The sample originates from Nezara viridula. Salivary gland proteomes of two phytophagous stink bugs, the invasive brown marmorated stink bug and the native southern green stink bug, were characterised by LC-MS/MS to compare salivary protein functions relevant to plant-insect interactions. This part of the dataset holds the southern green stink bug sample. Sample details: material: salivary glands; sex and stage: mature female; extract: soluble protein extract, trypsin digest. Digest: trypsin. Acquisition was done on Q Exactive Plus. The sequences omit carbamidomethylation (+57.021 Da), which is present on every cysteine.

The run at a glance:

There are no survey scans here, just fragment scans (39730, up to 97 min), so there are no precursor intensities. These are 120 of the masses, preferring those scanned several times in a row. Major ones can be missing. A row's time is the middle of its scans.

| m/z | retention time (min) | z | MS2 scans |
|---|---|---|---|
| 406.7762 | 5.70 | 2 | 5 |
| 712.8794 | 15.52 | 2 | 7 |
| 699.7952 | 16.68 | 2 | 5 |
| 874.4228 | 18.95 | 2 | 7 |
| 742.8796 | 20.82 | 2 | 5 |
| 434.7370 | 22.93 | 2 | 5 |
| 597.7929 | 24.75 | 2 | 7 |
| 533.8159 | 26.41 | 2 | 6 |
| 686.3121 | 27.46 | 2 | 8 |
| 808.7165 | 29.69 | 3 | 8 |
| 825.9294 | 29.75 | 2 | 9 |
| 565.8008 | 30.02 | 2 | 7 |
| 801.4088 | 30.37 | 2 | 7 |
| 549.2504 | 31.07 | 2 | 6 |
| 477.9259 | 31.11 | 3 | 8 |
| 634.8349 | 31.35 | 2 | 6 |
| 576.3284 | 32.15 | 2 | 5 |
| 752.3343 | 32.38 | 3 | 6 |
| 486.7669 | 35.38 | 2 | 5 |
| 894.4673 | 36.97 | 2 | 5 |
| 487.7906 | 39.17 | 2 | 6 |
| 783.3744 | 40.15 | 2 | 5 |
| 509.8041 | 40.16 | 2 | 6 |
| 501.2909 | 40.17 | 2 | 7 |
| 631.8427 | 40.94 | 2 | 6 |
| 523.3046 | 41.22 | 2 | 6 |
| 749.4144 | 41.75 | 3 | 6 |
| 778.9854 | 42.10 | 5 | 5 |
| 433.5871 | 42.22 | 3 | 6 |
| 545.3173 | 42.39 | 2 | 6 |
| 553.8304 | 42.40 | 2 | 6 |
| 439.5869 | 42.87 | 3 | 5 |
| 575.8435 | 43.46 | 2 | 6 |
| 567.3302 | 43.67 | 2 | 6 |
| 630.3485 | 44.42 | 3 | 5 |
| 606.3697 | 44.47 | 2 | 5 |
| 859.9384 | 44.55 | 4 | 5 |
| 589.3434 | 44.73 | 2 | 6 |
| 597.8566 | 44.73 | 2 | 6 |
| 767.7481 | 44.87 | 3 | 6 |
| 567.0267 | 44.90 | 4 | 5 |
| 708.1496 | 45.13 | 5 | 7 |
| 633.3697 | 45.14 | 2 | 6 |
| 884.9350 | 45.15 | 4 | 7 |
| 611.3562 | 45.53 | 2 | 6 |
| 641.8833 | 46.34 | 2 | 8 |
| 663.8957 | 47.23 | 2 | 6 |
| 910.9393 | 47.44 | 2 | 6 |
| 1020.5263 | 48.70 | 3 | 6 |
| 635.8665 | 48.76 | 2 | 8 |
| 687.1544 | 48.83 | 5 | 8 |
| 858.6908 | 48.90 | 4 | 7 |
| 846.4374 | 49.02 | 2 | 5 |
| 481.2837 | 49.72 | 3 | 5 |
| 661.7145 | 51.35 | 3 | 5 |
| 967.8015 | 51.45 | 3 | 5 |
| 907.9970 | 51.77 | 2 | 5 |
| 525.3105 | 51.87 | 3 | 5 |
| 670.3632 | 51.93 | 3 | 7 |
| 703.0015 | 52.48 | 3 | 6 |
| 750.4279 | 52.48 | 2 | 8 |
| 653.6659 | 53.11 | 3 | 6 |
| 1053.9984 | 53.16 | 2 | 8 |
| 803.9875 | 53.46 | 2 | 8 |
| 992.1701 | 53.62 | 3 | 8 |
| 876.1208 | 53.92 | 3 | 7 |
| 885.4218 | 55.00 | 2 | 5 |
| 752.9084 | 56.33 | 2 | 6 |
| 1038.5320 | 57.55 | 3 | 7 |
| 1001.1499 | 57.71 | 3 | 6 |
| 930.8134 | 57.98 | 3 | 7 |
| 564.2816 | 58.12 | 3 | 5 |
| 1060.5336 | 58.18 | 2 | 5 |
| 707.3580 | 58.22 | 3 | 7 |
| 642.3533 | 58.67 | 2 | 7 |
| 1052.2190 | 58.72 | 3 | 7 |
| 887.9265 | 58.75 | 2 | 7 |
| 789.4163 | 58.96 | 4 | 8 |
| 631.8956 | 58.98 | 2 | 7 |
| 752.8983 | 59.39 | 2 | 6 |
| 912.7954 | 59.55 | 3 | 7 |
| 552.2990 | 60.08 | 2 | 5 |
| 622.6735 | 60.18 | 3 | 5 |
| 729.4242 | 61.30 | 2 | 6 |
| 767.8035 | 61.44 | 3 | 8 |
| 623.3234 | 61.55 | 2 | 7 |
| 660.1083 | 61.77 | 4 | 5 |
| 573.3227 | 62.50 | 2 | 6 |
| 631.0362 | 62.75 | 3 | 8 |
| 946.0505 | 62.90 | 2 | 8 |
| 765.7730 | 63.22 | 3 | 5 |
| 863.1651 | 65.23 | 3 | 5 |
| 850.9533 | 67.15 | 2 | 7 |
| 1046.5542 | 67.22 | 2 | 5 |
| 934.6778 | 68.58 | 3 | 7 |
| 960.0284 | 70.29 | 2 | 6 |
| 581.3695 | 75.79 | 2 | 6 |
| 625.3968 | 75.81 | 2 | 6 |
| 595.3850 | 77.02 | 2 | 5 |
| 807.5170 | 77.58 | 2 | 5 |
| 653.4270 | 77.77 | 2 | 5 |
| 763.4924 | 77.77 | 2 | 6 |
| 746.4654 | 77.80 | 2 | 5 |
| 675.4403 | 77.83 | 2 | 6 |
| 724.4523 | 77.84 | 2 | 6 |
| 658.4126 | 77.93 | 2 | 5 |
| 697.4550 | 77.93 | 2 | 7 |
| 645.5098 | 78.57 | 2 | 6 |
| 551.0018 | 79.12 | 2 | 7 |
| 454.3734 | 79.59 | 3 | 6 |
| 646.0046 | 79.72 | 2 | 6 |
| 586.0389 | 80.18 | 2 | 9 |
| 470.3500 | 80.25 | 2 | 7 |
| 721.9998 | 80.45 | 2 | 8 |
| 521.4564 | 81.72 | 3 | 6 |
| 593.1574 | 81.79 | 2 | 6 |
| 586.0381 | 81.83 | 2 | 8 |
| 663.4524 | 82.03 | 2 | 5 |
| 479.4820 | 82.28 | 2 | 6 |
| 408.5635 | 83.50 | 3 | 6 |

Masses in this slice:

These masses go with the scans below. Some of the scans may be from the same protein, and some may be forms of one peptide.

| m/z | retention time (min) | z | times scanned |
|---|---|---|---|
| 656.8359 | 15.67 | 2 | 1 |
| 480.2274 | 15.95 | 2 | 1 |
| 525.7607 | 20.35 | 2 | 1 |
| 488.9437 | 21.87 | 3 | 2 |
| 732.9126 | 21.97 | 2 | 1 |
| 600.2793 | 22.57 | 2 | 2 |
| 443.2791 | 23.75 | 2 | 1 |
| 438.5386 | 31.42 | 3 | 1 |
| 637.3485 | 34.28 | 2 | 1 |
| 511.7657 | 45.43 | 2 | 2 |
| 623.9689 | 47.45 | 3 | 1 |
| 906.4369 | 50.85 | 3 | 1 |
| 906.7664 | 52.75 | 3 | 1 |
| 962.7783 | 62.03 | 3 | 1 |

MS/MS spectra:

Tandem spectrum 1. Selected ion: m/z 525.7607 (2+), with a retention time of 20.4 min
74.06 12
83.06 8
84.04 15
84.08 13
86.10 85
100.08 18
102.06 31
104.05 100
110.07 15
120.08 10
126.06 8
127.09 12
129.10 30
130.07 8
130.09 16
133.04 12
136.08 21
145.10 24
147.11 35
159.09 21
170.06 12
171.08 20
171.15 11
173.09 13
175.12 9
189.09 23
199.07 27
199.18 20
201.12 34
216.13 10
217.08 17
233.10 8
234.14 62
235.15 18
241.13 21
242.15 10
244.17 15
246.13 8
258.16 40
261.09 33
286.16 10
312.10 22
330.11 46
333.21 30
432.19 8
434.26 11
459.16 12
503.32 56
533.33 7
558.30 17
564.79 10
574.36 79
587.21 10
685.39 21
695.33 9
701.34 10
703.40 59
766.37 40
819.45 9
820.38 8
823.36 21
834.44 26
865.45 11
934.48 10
First choice: ESMEAGLVSK
Match probability: 99%
Fragment annotation:
74.06 12 ?
83.06 8 ?
84.04 15 immonium E-H2O
84.08 13 immonium K-NH3
86.10 85 immonium L/I
100.08 18 ?
102.06 31 a1
104.05 100 immonium M
110.07 15 ?
120.08 10 ?
126.06 8 ?
127.09 12 ?
129.10 30 y1-H2O
130.07 8 ?
130.09 16 y1-NH3
133.04 12 ?
136.08 21 ?
145.10 24 ?
147.11 35 y1
159.09 21 ?
170.06 12 ?
171.08 20 ?
171.15 11 ?
173.09 13 ?
175.12 9 ?
189.09 23 a2
199.07 27 b2-H2O
199.18 20 ?
201.12 34 ?
216.13 10 y2-H2O
217.08 17 b2
233.10 8 internal ME-CO
234.14 62 y2
235.15 18 ?
241.13 21 ?
242.15 10 internal AGL
244.17 15 ?
246.13 8 ?
258.16 40 ?
261.09 33 internal ME
286.16 10 ?
312.10 22 ?
330.11 46 b3-H2O
333.21 30 y3
432.19 8 ?
434.26 11 ?
459.16 12 b4-H2O
503.32 56 y5
533.33 7 ?
558.30 17 ?
564.79 10 ?
574.36 79 y6
587.21 10 b6-H2O
685.39 21 y7-H2O
695.33 9 ?
701.34 10 ?
703.40 59 y7
766.37 40 ?
819.45 9 ?
820.38 8 ?
823.36 21 ?
834.44 26 y8
865.45 11 ?
934.48 10 ?

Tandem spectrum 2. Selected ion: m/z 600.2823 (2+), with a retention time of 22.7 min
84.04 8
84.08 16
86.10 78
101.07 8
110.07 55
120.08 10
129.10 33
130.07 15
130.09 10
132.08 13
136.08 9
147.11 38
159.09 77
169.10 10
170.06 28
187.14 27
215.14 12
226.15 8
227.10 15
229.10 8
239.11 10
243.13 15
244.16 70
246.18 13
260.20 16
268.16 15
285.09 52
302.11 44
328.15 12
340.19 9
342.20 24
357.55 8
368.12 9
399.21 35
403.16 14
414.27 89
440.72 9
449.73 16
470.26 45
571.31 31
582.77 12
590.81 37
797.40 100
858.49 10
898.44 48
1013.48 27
First choice: WDTPETPEPK
Match probability: 99%
Fragment annotation:
84.04 8 immonium E-H2O
84.08 16 immonium K-NH3
86.10 78 ?
101.07 8 ?
110.07 55 ?
120.08 10 ?
129.10 33 y1-H2O
130.07 15 ?
130.09 10 y1-NH3
132.08 13 ?
136.08 9 ?
147.11 38 y1
159.09 77 immonium W
169.10 10 ?
170.06 28 ?
187.14 27 ?
215.14 12 ?
226.15 8 y2-H2O
227.10 15 internal PE
229.10 8 ?
239.11 10 ?
243.13 15 ?
244.16 70 y2
246.18 13 ?
260.20 16 ?
268.16 15 ?
285.09 52 ?
302.11 44 b2
328.15 12 internal TPE
340.19 9 ?
342.20 24 ?
357.55 8 ?
368.12 9 ?
399.21 35 y7^2+
403.16 14 b3
414.27 89 ?
440.72 9 y8-H2O^2+
449.73 16 y8^2+
470.26 45 y4
571.31 31 y5
582.77 12 ?
590.81 37 ?
797.40 100 y7
858.49 10 ?
898.44 48 y8
1013.48 27 y9

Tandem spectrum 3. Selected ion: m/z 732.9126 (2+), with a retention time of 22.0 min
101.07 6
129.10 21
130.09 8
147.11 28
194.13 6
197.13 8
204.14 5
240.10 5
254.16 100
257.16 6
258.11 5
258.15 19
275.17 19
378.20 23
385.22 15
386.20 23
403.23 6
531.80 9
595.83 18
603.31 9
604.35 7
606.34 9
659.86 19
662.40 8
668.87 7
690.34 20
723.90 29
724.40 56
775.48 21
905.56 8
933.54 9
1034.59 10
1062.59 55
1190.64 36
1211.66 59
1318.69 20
First choice: PRPPTLLSAEQQK
Match probability: 99%
Fragment annotation:
101.07 6 immonium Q
129.10 21 y1-H2O
130.09 8 y1-NH3
147.11 28 y1
194.13 6 ?
197.13 8 ?
204.14 5 ?
240.10 5 internal EQ-H2O
254.16 100 b2
257.16 6 y2-H2O
258.11 5 internal EQ
258.15 19 y2-NH3
275.17 19 y2
378.20 23 ?
385.22 15 y3-H2O
386.20 23 y3-NH3
403.23 6 y3
531.80 9 b10^2+
595.83 18 b11^2+
603.31 9 y5
604.35 7 ?
606.34 9 y11^2+
659.86 19 b12^2+
662.40 8 b6
668.87 7 ?
690.34 20 y6
723.90 29 p-H2O^2+
724.40 56 p-NH3^2+
775.48 21 b7
905.56 8 a9
933.54 9 b9
1034.59 10 a10
1062.59 55 b10
1190.64 36 b11
1211.66 59 y11
1318.69 20 b12

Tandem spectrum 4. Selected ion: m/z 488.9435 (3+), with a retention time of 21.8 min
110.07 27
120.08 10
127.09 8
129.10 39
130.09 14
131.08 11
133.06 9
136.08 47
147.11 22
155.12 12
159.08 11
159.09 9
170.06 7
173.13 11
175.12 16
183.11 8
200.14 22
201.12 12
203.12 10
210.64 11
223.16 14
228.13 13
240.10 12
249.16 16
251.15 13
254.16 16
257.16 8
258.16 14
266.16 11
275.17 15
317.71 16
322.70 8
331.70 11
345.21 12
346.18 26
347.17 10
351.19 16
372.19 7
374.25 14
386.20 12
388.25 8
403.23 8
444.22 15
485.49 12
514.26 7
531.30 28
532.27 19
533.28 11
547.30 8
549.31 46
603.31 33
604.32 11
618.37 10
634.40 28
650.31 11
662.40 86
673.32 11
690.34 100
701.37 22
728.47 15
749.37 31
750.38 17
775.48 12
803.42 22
The same neutral mass as scan 3, in a different charge state and at about the same time. Shared peaks include scan 3's b2, b6, b7, y1, y2, y3, y5 and y6.
First choice: PRPPTLLSAEQQK
Match probability: 99%
Fragment annotation:
110.07 27 ?
120.08 10 ?
127.09 8 ?
129.10 39 y1-H2O
130.09 14 y1-NH3
131.08 11 internal SA-CO
133.06 9 ?
136.08 47 ?
147.11 22 y1
155.12 12 ?
159.08 11 internal SA
159.09 9 ?
170.06 7 ?
173.13 11 internal LS-CO
175.12 16 ?
183.11 8 internal LS-H2O
200.14 22 ?
201.12 12 internal LS
203.12 10 ?
210.64 11 ?
223.16 14 ?
228.13 13 ?
240.10 12 ?
249.16 16 ?
251.15 13 ?
254.16 16 b2
257.16 8 y2-H2O
258.16 14 ?
266.16 11 b5-H2O^2+
275.17 15 y2
317.71 16 ?
322.70 8 b6-H2O^2+
331.70 11 b6^2+
345.21 12 ?
346.18 26 ?
347.17 10 ?
351.19 16 ?
372.19 7 ?
374.25 14 ?
386.20 12 y3-NH3
388.25 8 b7^2+
403.23 8 y3
444.22 15 ?
485.49 12 ?
514.26 7 y4-H2O
531.30 28 b5-H2O
532.27 19 y4
533.28 11 ?
547.30 8 ?
549.31 46 b5
603.31 33 y5
604.32 11 ?
618.37 10 ?
634.40 28 a6
650.31 11 ?
662.40 86 b6
673.32 11 y6-NH3
690.34 100 y6
701.37 22 ?
728.47 15 ?
749.37 31 ?
750.38 17 ?
775.48 12 b7
803.42 22 y7

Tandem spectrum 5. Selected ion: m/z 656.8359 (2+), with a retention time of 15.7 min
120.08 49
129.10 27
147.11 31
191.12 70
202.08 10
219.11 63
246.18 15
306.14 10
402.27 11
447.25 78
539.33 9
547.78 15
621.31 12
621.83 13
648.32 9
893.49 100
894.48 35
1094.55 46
First choice: AFSNPQEHGVVK
Match probability: 99%
Fragment annotation:
120.08 49 immonium F
129.10 27 y1-H2O
147.11 31 y1
191.12 70 a2
202.08 10 internal SN
219.11 63 b2
246.18 15 y2
306.14 10 b3
402.27 11 y4
447.25 78 y8^2+
539.33 9 y5
547.78 15 y10^2+
621.31 12 y11^2+
621.83 13 ?
648.32 9 p-NH3^2+
893.49 100 y8
894.48 35 ?
1094.55 46 y10

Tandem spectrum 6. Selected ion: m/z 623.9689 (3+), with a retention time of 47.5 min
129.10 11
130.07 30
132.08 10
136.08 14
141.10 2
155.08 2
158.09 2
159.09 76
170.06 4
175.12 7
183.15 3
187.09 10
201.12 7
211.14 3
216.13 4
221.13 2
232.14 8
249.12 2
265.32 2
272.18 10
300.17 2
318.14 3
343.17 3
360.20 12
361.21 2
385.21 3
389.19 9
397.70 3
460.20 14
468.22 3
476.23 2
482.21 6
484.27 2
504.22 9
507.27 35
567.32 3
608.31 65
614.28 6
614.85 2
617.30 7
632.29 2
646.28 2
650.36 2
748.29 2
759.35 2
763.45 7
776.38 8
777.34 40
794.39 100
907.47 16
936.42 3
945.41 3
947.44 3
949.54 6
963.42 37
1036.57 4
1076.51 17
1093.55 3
First choice: SKEDPGYWIWTFQGR
Match probability: 99%
Fragment annotation:
129.10 11 ?
130.07 30 ?
132.08 10 ?
136.08 14 immonium Y
141.10 2 ?
155.08 2 internal PG
158.09 2 y1-NH3
159.09 76 immonium W
170.06 4 ?
175.12 7 y1
183.15 3 ?
187.09 10 ?
201.12 7 ?
211.14 3 ?
216.13 4 b2
221.13 2 internal TF-CO
232.14 8 y2
249.12 2 internal TF
265.32 2 ?
272.18 10 ?
300.17 2 ?
318.14 3 internal PGY
343.17 3 y3-NH3
360.20 12 y3
361.21 2 ?
385.21 3 ?
389.19 9 y6-NH3^2+
397.70 3 y6^2+
460.20 14 b4
468.22 3 ?
476.23 2 ?
482.21 6 b8^2+
484.27 2 ?
504.22 9 internal PGYW
507.27 35 y4
567.32 3 ?
608.31 65 y5
614.28 6 b6
614.85 2 ?
617.30 7 internal PGYWI
632.29 2 ?
646.28 2 ?
650.36 2 ?
748.29 2 ?
759.35 2 ?
763.45 7 ?
776.38 8 y6-H2O
777.34 40 b7
794.39 100 y6
907.47 16 y7
936.42 3 ?
945.41 3 b8-H2O
947.44 3 ?
949.54 6 ?
963.42 37 b8
1036.57 4 ?
1076.51 17 b9
1093.55 3 y8

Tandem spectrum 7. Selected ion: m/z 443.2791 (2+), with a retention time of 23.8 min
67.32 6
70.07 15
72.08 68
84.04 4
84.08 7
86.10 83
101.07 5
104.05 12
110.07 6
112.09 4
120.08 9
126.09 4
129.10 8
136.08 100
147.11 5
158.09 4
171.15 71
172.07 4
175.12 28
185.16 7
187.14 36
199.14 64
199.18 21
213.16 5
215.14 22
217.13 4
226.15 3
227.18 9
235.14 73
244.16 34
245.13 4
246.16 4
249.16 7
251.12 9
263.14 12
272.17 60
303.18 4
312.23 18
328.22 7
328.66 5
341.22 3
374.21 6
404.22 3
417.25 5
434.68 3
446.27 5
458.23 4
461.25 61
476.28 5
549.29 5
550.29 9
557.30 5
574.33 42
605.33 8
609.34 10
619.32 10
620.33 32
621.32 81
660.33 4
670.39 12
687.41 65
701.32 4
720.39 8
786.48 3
First choice: VVLISAAGR
Match probability: 95%
Fragment annotation:
67.32 6 ?
70.07 15 ?
72.08 68 immonium V
84.04 4 ?
84.08 7 ?
86.10 83 immonium L/I
101.07 5 ?
104.05 12 ?
110.07 6 ?
112.09 4 immonium R-NH3
120.08 9 ?
126.09 4 ?
129.10 8 ?
136.08 100 ?
147.11 5 ?
158.09 4 y1-NH3
171.15 71 a2
172.07 4 ?
175.12 28 y1
185.16 7 internal VL-CO
187.14 36 ?
199.14 64 b2
199.18 21 internal LI-CO
213.16 5 internal VL
215.14 22 ?
217.13 4 ?
226.15 3 ?
227.18 9 internal LI
235.14 73 ?
244.16 34 ?
245.13 4 ?
246.16 4 ?
249.16 7 ?
251.12 9 ?
263.14 12 ?
272.17 60 ?
303.18 4 y3
312.23 18 b3
328.22 7 ?
328.66 5 ?
341.22 3 ?
374.21 6 y4
404.22 3 ?
417.25 5 ?
434.68 3 ?
446.27 5 ?
458.23 4 ?
461.25 61 y5
476.28 5 ?
549.29 5 ?
550.29 9 ?
557.30 5 y6-NH3
574.33 42 y6
605.33 8 ?
609.34 10 ?
619.32 10 ?
620.33 32 ?
621.32 81 ?
660.33 4 ?
670.39 12 y7-NH3
687.41 65 y7
701.32 4 ?
720.39 8 ?
786.48 3 y8

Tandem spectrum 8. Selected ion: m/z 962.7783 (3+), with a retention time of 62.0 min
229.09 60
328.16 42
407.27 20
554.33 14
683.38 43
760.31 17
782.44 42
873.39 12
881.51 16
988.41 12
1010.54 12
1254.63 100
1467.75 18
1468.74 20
First choice: NNVDTDTLDSDTQNVDEEVVEFFIK
Match probability: 99%
Fragment annotation:
229.09 60 b2
328.16 42 b3
407.27 20 y3
554.33 14 y4
683.38 43 y5
760.31 17 b7
782.44 42 y6
873.39 12 b8
881.51 16 y7
988.41 12 b9
1010.54 12 y8
1254.63 100 y10
1467.75 18 y12
1468.74 20 y12 13C

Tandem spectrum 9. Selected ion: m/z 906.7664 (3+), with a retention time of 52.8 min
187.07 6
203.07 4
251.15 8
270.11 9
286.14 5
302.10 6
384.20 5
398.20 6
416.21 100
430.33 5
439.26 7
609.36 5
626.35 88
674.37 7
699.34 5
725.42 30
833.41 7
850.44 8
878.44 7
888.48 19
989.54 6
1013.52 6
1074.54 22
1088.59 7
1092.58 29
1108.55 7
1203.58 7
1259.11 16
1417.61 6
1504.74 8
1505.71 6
First choice: DSN(+0.98)GETLFVHISDVEGEYVPLPGDK
Match probability: 85%
Other contenders: DSNGETLFVHISDVEGEYVPLPGDK at M+1 5%
The 1 Da shift has two readings: isotope or deamidation.
Fragment annotation (first sequence):
187.07 6 internal GE
203.07 4 b2
251.15 8 internal HI
270.11 9 internal PGD
286.14 5 internal VEG
302.10 6 internal N(+0.98)GE
384.20 5 internal FVH
398.20 6 y4-H2O
416.21 100 y4
430.33 5 ?
439.26 7 ?
609.36 5 ?
626.35 88 y6
674.37 7 ?
699.34 5 ?
725.42 30 y7
833.41 7 ?
850.44 8 ?
878.44 7 ?
888.48 19 y8
989.54 6 ?
1013.52 6 ?
1074.54 22 y10
1088.59 7 ?
1092.58 29 ?
1108.55 7 ?
1203.58 7 y11
1259.11 16 ?
1417.61 6 ?
1504.74 8 ?
1505.71 6 ?

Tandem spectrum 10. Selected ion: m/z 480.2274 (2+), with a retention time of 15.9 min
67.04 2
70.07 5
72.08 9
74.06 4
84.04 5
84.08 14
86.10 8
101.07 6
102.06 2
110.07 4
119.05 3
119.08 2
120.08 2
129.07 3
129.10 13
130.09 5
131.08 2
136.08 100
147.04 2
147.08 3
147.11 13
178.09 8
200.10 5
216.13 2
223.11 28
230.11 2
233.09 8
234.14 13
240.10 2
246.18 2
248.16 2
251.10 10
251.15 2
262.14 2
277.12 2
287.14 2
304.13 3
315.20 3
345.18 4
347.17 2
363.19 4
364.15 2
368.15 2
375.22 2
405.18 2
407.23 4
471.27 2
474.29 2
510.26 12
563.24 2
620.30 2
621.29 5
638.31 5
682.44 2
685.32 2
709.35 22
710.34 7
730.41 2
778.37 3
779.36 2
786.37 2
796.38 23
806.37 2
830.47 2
First choice: YSAQFESK
Match probability: 99%
Fragment annotation:
67.04 2 ?
70.07 5 ?
72.08 9 ?
74.06 4 ?
84.04 5 immonium E-H2O
84.08 14 immonium K-NH3
86.10 8 ?
101.07 6 immonium Q
102.06 2 immonium E
110.07 4 ?
119.05 3 ?
119.08 2 ?
120.08 2 immonium F
129.07 3 ?
129.10 13 y1-H2O
130.09 5 y1-NH3
131.08 2 ?
136.08 100 immonium Y
147.04 2 ?
147.08 3 ?
147.11 13 y1
178.09 8 ?
200.10 5 internal AQ
216.13 2 y2-H2O
223.11 28 a2
230.11 2 ?
233.09 8 b2-H2O
234.14 13 y2
240.10 2 ?
246.18 2 ?
248.16 2 ?
251.10 10 b2
251.15 2 ?
262.14 2 ?
277.12 2 internal FE
287.14 2 internal SAQ
304.13 3 b3-H2O
315.20 3 ?
345.18 4 y3-H2O
347.17 2 internal AQF
363.19 4 y3
364.15 2 internal FES
368.15 2 ?
375.22 2 ?
405.18 2 internal QFE
407.23 4 ?
471.27 2 ?
474.29 2 ?
510.26 12 y4
563.24 2 ?
620.30 2 y5-H2O
621.29 5 y5-NH3
638.31 5 y5
682.44 2 ?
685.32 2 ?
709.35 22 y6
710.34 7 ?
730.41 2 ?
778.37 3 y7-H2O
779.36 2 ?
786.37 2 ?
796.38 23 y7
806.37 2 ?
830.47 2 ?

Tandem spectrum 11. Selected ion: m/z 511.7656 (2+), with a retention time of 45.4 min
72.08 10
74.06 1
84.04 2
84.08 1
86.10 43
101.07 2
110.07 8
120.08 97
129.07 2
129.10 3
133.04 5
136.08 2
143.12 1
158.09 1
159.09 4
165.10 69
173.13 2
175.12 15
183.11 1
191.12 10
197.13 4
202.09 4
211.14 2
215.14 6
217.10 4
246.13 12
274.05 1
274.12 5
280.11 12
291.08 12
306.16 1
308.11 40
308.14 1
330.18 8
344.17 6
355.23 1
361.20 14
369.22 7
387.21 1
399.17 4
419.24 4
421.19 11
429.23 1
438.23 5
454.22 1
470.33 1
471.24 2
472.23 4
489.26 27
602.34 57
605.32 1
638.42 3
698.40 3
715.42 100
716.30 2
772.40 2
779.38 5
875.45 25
First choice: FCLLQWR
Match probability: 99%
Fragment annotation:
72.08 10 ?
74.06 1 ?
84.04 2 immonium Q-NH3
84.08 1 ?
86.10 43 immonium L/I
101.07 2 immonium Q
110.07 8 ?
120.08 97 immonium F
129.07 2 ?
129.10 3 ?
133.04 5 immonium C(cam)
136.08 2 ?
143.12 1 ?
158.09 1 y1-NH3
159.09 4 immonium W
165.10 69 ?
173.13 2 ?
175.12 15 y1
183.11 1 ?
191.12 10 ?
197.13 4 ?
202.09 4 ?
211.14 2 ?
215.14 6 ?
217.10 4 ?
246.13 12 internal CL-CO
274.05 1 ?
274.12 5 internal CL
280.11 12 a2
291.08 12 ?
306.16 1 ?
308.11 40 b2
308.14 1 ?
330.18 8 ?
344.17 6 y2-NH3
355.23 1 internal LLQ
361.20 14 y2
369.22 7 ?
387.21 1 internal CLL
399.17 4 ?
419.24 4 ?
421.19 11 b3
429.23 1 ?
438.23 5 y6^2+
454.22 1 ?
470.33 1 ?
471.24 2 y3-H2O
472.23 4 y3-NH3
489.26 27 y3
602.34 57 y4
605.32 1 ?
638.42 3 ?
698.40 3 y5-NH3
715.42 100 y5
716.30 2 ?
772.40 2 ?
779.38 5 ?
875.45 25 y6

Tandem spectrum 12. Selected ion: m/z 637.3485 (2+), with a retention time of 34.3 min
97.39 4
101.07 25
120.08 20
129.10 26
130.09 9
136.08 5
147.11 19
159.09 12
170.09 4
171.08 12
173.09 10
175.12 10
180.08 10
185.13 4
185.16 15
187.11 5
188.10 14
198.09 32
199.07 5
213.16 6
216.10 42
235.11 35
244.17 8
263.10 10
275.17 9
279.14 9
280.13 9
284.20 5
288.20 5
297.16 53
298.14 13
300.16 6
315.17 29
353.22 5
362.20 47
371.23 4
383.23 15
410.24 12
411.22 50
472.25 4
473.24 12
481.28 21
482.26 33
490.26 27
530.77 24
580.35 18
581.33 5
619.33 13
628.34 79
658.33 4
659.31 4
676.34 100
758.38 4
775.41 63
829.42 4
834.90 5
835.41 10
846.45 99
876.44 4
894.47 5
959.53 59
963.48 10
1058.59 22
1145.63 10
First choice: QSVLAVWQSQK
Match probability: 99%
Fragment annotation:
97.39 4 ?
101.07 25 a1
120.08 20 ?
129.10 26 y1-H2O
130.09 9 y1-NH3
136.08 5 ?
147.11 19 y1
159.09 12 immonium W
170.09 4 ?
171.08 12 ?
173.09 10 ?
175.12 10 ?
180.08 10 ?
185.13 4 internal LA
185.16 15 internal VL-CO
187.11 5 internal SV
188.10 14 a2
198.09 32 b2-H2O
199.07 5 b2-NH3
213.16 6 internal VL
216.10 42 b2
235.11 35 ?
244.17 8 ?
263.10 10 ?
275.17 9 y2
279.14 9 ?
280.13 9 ?
284.20 5 internal VLA
288.20 5 ?
297.16 53 b3-H2O
298.14 13 b3-NH3
300.16 6 ?
315.17 29 b3
353.22 5 ?
362.20 47 y3
371.23 4 internal SVLA
383.23 15 ?
410.24 12 b4-H2O
411.22 50 b4-NH3
472.25 4 y4-H2O
473.24 12 y4-NH3
481.28 21 b5-H2O
482.26 33 b5-NH3
490.26 27 y4
530.77 24 ?
580.35 18 b6-H2O
581.33 5 b6-NH3
619.33 13 ?
628.34 79 p-H2O^2+
658.33 4 y5-H2O
659.31 4 y5-NH3
676.34 100 y5
758.38 4 y6-NH3
775.41 63 y6
829.42 4 y7-NH3
834.90 5 ?
835.41 10 ?
846.45 99 y7
876.44 4 ?
894.47 5 ?
959.53 59 y8
963.48 10 ?
1058.59 22 y9
1145.63 10 y10

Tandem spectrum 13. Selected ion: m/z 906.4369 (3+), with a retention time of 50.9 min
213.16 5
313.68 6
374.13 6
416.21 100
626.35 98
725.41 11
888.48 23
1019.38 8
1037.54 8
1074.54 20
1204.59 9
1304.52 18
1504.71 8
Compared with scan 9, this peptide measures about 0.99 Da lighter. Recurring here: scan 9's y4, y6, y7, y8 and y10.
First choice: DSNGETLFVHISDVEGEYVPLPGDK
Match probability: 90%
Fragment annotation:
213.16 5 ?
313.68 6 y6^2+
374.13 6 b4
416.21 100 y4
626.35 98 y6
725.41 11 y7
888.48 23 y8
1019.38 8 ?
1037.54 8 ?
1074.54 20 y10
1204.59 9 ?
1304.52 18 ?
1504.71 8 y14

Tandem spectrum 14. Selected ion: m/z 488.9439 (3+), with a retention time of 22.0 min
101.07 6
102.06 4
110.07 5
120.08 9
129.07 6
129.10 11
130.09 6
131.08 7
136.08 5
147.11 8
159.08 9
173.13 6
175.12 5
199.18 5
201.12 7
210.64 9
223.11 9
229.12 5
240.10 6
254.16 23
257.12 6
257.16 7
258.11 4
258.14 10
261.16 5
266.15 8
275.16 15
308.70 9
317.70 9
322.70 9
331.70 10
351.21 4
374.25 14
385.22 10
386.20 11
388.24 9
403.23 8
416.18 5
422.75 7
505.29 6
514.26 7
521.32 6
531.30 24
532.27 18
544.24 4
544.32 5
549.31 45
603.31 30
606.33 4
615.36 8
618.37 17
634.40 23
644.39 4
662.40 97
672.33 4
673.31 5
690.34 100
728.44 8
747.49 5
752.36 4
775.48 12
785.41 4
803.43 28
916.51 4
Same neutral mass as scan 3, at another charge and at about the same time. Shared peaks include scan 3's b2, b6, b7, y1, y3, y5, y6 and y11^2+.
First choice: PRPPTLLSAEQQK
Match probability: 99%
Fragment annotation:
101.07 6 immonium Q
102.06 4 immonium E
110.07 5 ?
120.08 9 ?
129.07 6 ?
129.10 11 y1-H2O
130.09 6 y1-NH3
131.08 7 internal SA-CO
136.08 5 ?
147.11 8 y1
159.08 9 internal SA
173.13 6 internal LS-CO
175.12 5 ?
199.18 5 ?
201.12 7 internal LS
210.64 9 ?
223.11 9 ?
229.12 5 ?
240.10 6 internal EQ-H2O
254.16 23 b2
257.12 6 internal QQ
257.16 7 y2-H2O
258.11 4 internal EQ
258.14 10 y2-NH3
261.16 5 ?
266.15 8 b5-H2O^2+
275.16 15 b5^2+
308.70 9 ?
317.70 9 ?
322.70 9 b6-H2O^2+
331.70 10 b6^2+
351.21 4 b3
374.25 14 ?
385.22 10 y3-H2O
386.20 11 y3-NH3
388.24 9 b7^2+
403.23 8 y3
416.18 5 internal SAEQ
422.75 7 b8-H2O^2+
505.29 6 ?
514.26 7 y4-H2O
521.32 6 a5
531.30 24 b5-H2O
532.27 18 y4
544.24 4 ?
544.32 5 ?
549.31 45 b5
603.31 30 y5
606.33 4 y11^2+
615.36 8 ?
618.37 17 ?
634.40 23 a6
644.39 4 b6-H2O
662.40 97 b6
672.33 4 y6-H2O
673.31 5 y6-NH3
690.34 100 y6
728.44 8 ?
747.49 5 a7
752.36 4 ?
775.48 12 b7
785.41 4 y7-H2O
803.43 28 y7
916.51 4 y8

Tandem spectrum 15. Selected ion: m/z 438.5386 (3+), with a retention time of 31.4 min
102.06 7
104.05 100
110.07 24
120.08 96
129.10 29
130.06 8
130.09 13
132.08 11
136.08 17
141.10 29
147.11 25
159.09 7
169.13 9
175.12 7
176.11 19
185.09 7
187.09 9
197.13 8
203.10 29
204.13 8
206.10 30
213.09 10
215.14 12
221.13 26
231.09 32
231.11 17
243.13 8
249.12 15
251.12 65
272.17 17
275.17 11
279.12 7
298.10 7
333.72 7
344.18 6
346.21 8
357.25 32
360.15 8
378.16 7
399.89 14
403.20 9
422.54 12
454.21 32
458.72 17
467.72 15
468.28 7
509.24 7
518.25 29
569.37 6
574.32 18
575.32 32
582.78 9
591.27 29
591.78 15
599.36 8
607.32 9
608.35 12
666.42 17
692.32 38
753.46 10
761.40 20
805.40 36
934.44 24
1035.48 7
First choice: MFTELTHCFK
Match probability: 99%
Fragment annotation:
102.06 7 immonium E
104.05 100 immonium M
110.07 24 immonium H
120.08 96 immonium F
129.10 29 y1-H2O
130.06 8 ?
130.09 13 y1-NH3
132.08 11 ?
136.08 17 ?
141.10 29 ?
147.11 25 y1
159.09 7 ?
169.13 9 ?
175.12 7 ?
176.11 19 ?
185.09 7 ?
187.09 9 ?
197.13 8 internal LT-H2O
203.10 29 ?
204.13 8 ?
206.10 30 ?
213.09 10 ?
215.14 12 internal LT
221.13 26 internal FT-CO
231.09 32 ?
231.11 17 internal FT-H2O
243.13 8 internal EL
249.12 15 internal FT
251.12 65 a2
272.17 17 ?
275.17 11 ?
279.12 7 b2
298.10 7 internal HC
333.72 7 ?
344.18 6 internal TEL
346.21 8 ?
357.25 32 ?
360.15 8 internal FTE-H2O
378.16 7 internal FTE
399.89 14 ?
403.20 9 y6^2+
422.54 12 ?
454.21 32 y3
458.72 17 y7-H2O^2+
467.72 15 y7^2+
468.28 7 ?
509.24 7 y8-H2O^2+
518.25 29 y8^2+
569.37 6 ?
574.32 18 ?
575.32 32 ?
582.78 9 y9-H2O^2+
591.27 29 y4
591.78 15 y9^2+
599.36 8 ?
607.32 9 ?
608.35 12 ?
666.42 17 ?
692.32 38 y5
753.46 10 ?
761.40 20 ?
805.40 36 y6
934.44 24 y7
1035.48 7 y8

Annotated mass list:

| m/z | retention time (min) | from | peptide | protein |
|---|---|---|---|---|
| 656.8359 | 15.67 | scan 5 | AFSNPQEHGVVK | CSD domain-containing protein (A0A9P0HCF3) |
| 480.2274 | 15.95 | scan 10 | YSAQFESK | Eukaryotic translation initiation factor 3 subunit B (A0A9P0MS38) |
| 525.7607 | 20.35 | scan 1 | ESMEAGLVSK | Delta(3,5)-Delta(2,4)-dienoyl-CoA isomerase, mitochondrial (A0A9P0H9D0) |
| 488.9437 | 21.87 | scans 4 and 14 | PRPPTLLSAEQQK | Eukaryotic translation initiation factor 3 subunit B (A0A9P0MS38) |
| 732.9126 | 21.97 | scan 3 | PRPPTLLSAEQQK | Eukaryotic translation initiation factor 3 subunit B (A0A9P0MS38) |
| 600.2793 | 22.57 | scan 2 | WDTPETPEPK | CSD domain-containing protein (A0A9P0HCF3) |
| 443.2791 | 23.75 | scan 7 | VVLISAAGR | Delta(3,5)-Delta(2,4)-dienoyl-CoA isomerase, mitochondrial (A0A9P0H9D0) |
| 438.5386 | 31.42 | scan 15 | MFTELTHCFK | Delta(3,5)-Delta(2,4)-dienoyl-CoA isomerase, mitochondrial (A0A9P0H9D0) |
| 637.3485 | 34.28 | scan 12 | QSVLAVWQSQK | Eukaryotic translation initiation factor 3 subunit B (A0A9P0MS38) |
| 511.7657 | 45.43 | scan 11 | FCLLQWR | Eukaryotic translation initiation factor 3 subunit B (A0A9P0MS38) |
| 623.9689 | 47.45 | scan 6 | SKEDPGYWIWTFQGR | Eukaryotic translation initiation factor 3 subunit B (A0A9P0MS38) |
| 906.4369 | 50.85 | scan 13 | DSNGETLFVHISDVEGEYVPLPGDK | CSD domain-containing protein (A0A9P0HCF3) |
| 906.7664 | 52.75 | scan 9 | DSN(+0.98)GETLFVHISDVEGEYVPLPGDK | CSD domain-containing protein (A0A9P0HCF3) |
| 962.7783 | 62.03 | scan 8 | NNVDTDTLDSDTQNVDEEVVEFFIK | Eukaryotic translation initiation factor 3 subunit B (A0A9P0MS38) |

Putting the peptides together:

- Scans 1, 7 and 15: 3 peptides of Delta(3,5)-Delta(2,4)-dienoyl-CoA isomerase, mitochondrial (NEZAVI_LOCUS7510, A0A9P0H9D0). These scans cover residues 70-79, 89-97 and 222-231 of its 312 residues.
- Scans 2, 5, 9 and 13: 3 peptides of CSD domain-containing protein (NEZAVI_LOCUS8740, A0A9P0HCF3). These scans cover residues 42-53, 67-91 and 124-133 of its 134 residues.
- Scans 3, 4, 6, 8, 10, 11, 12 and 14: 6 peptides of Eukaryotic translation initiation factor 3 subunit B (NEZAVI_LOCUS9808, A0A9P0MS38). These scans cover residues 561-575, 585-604, 613-620, 648-658 and 666-690 of its 697 residues.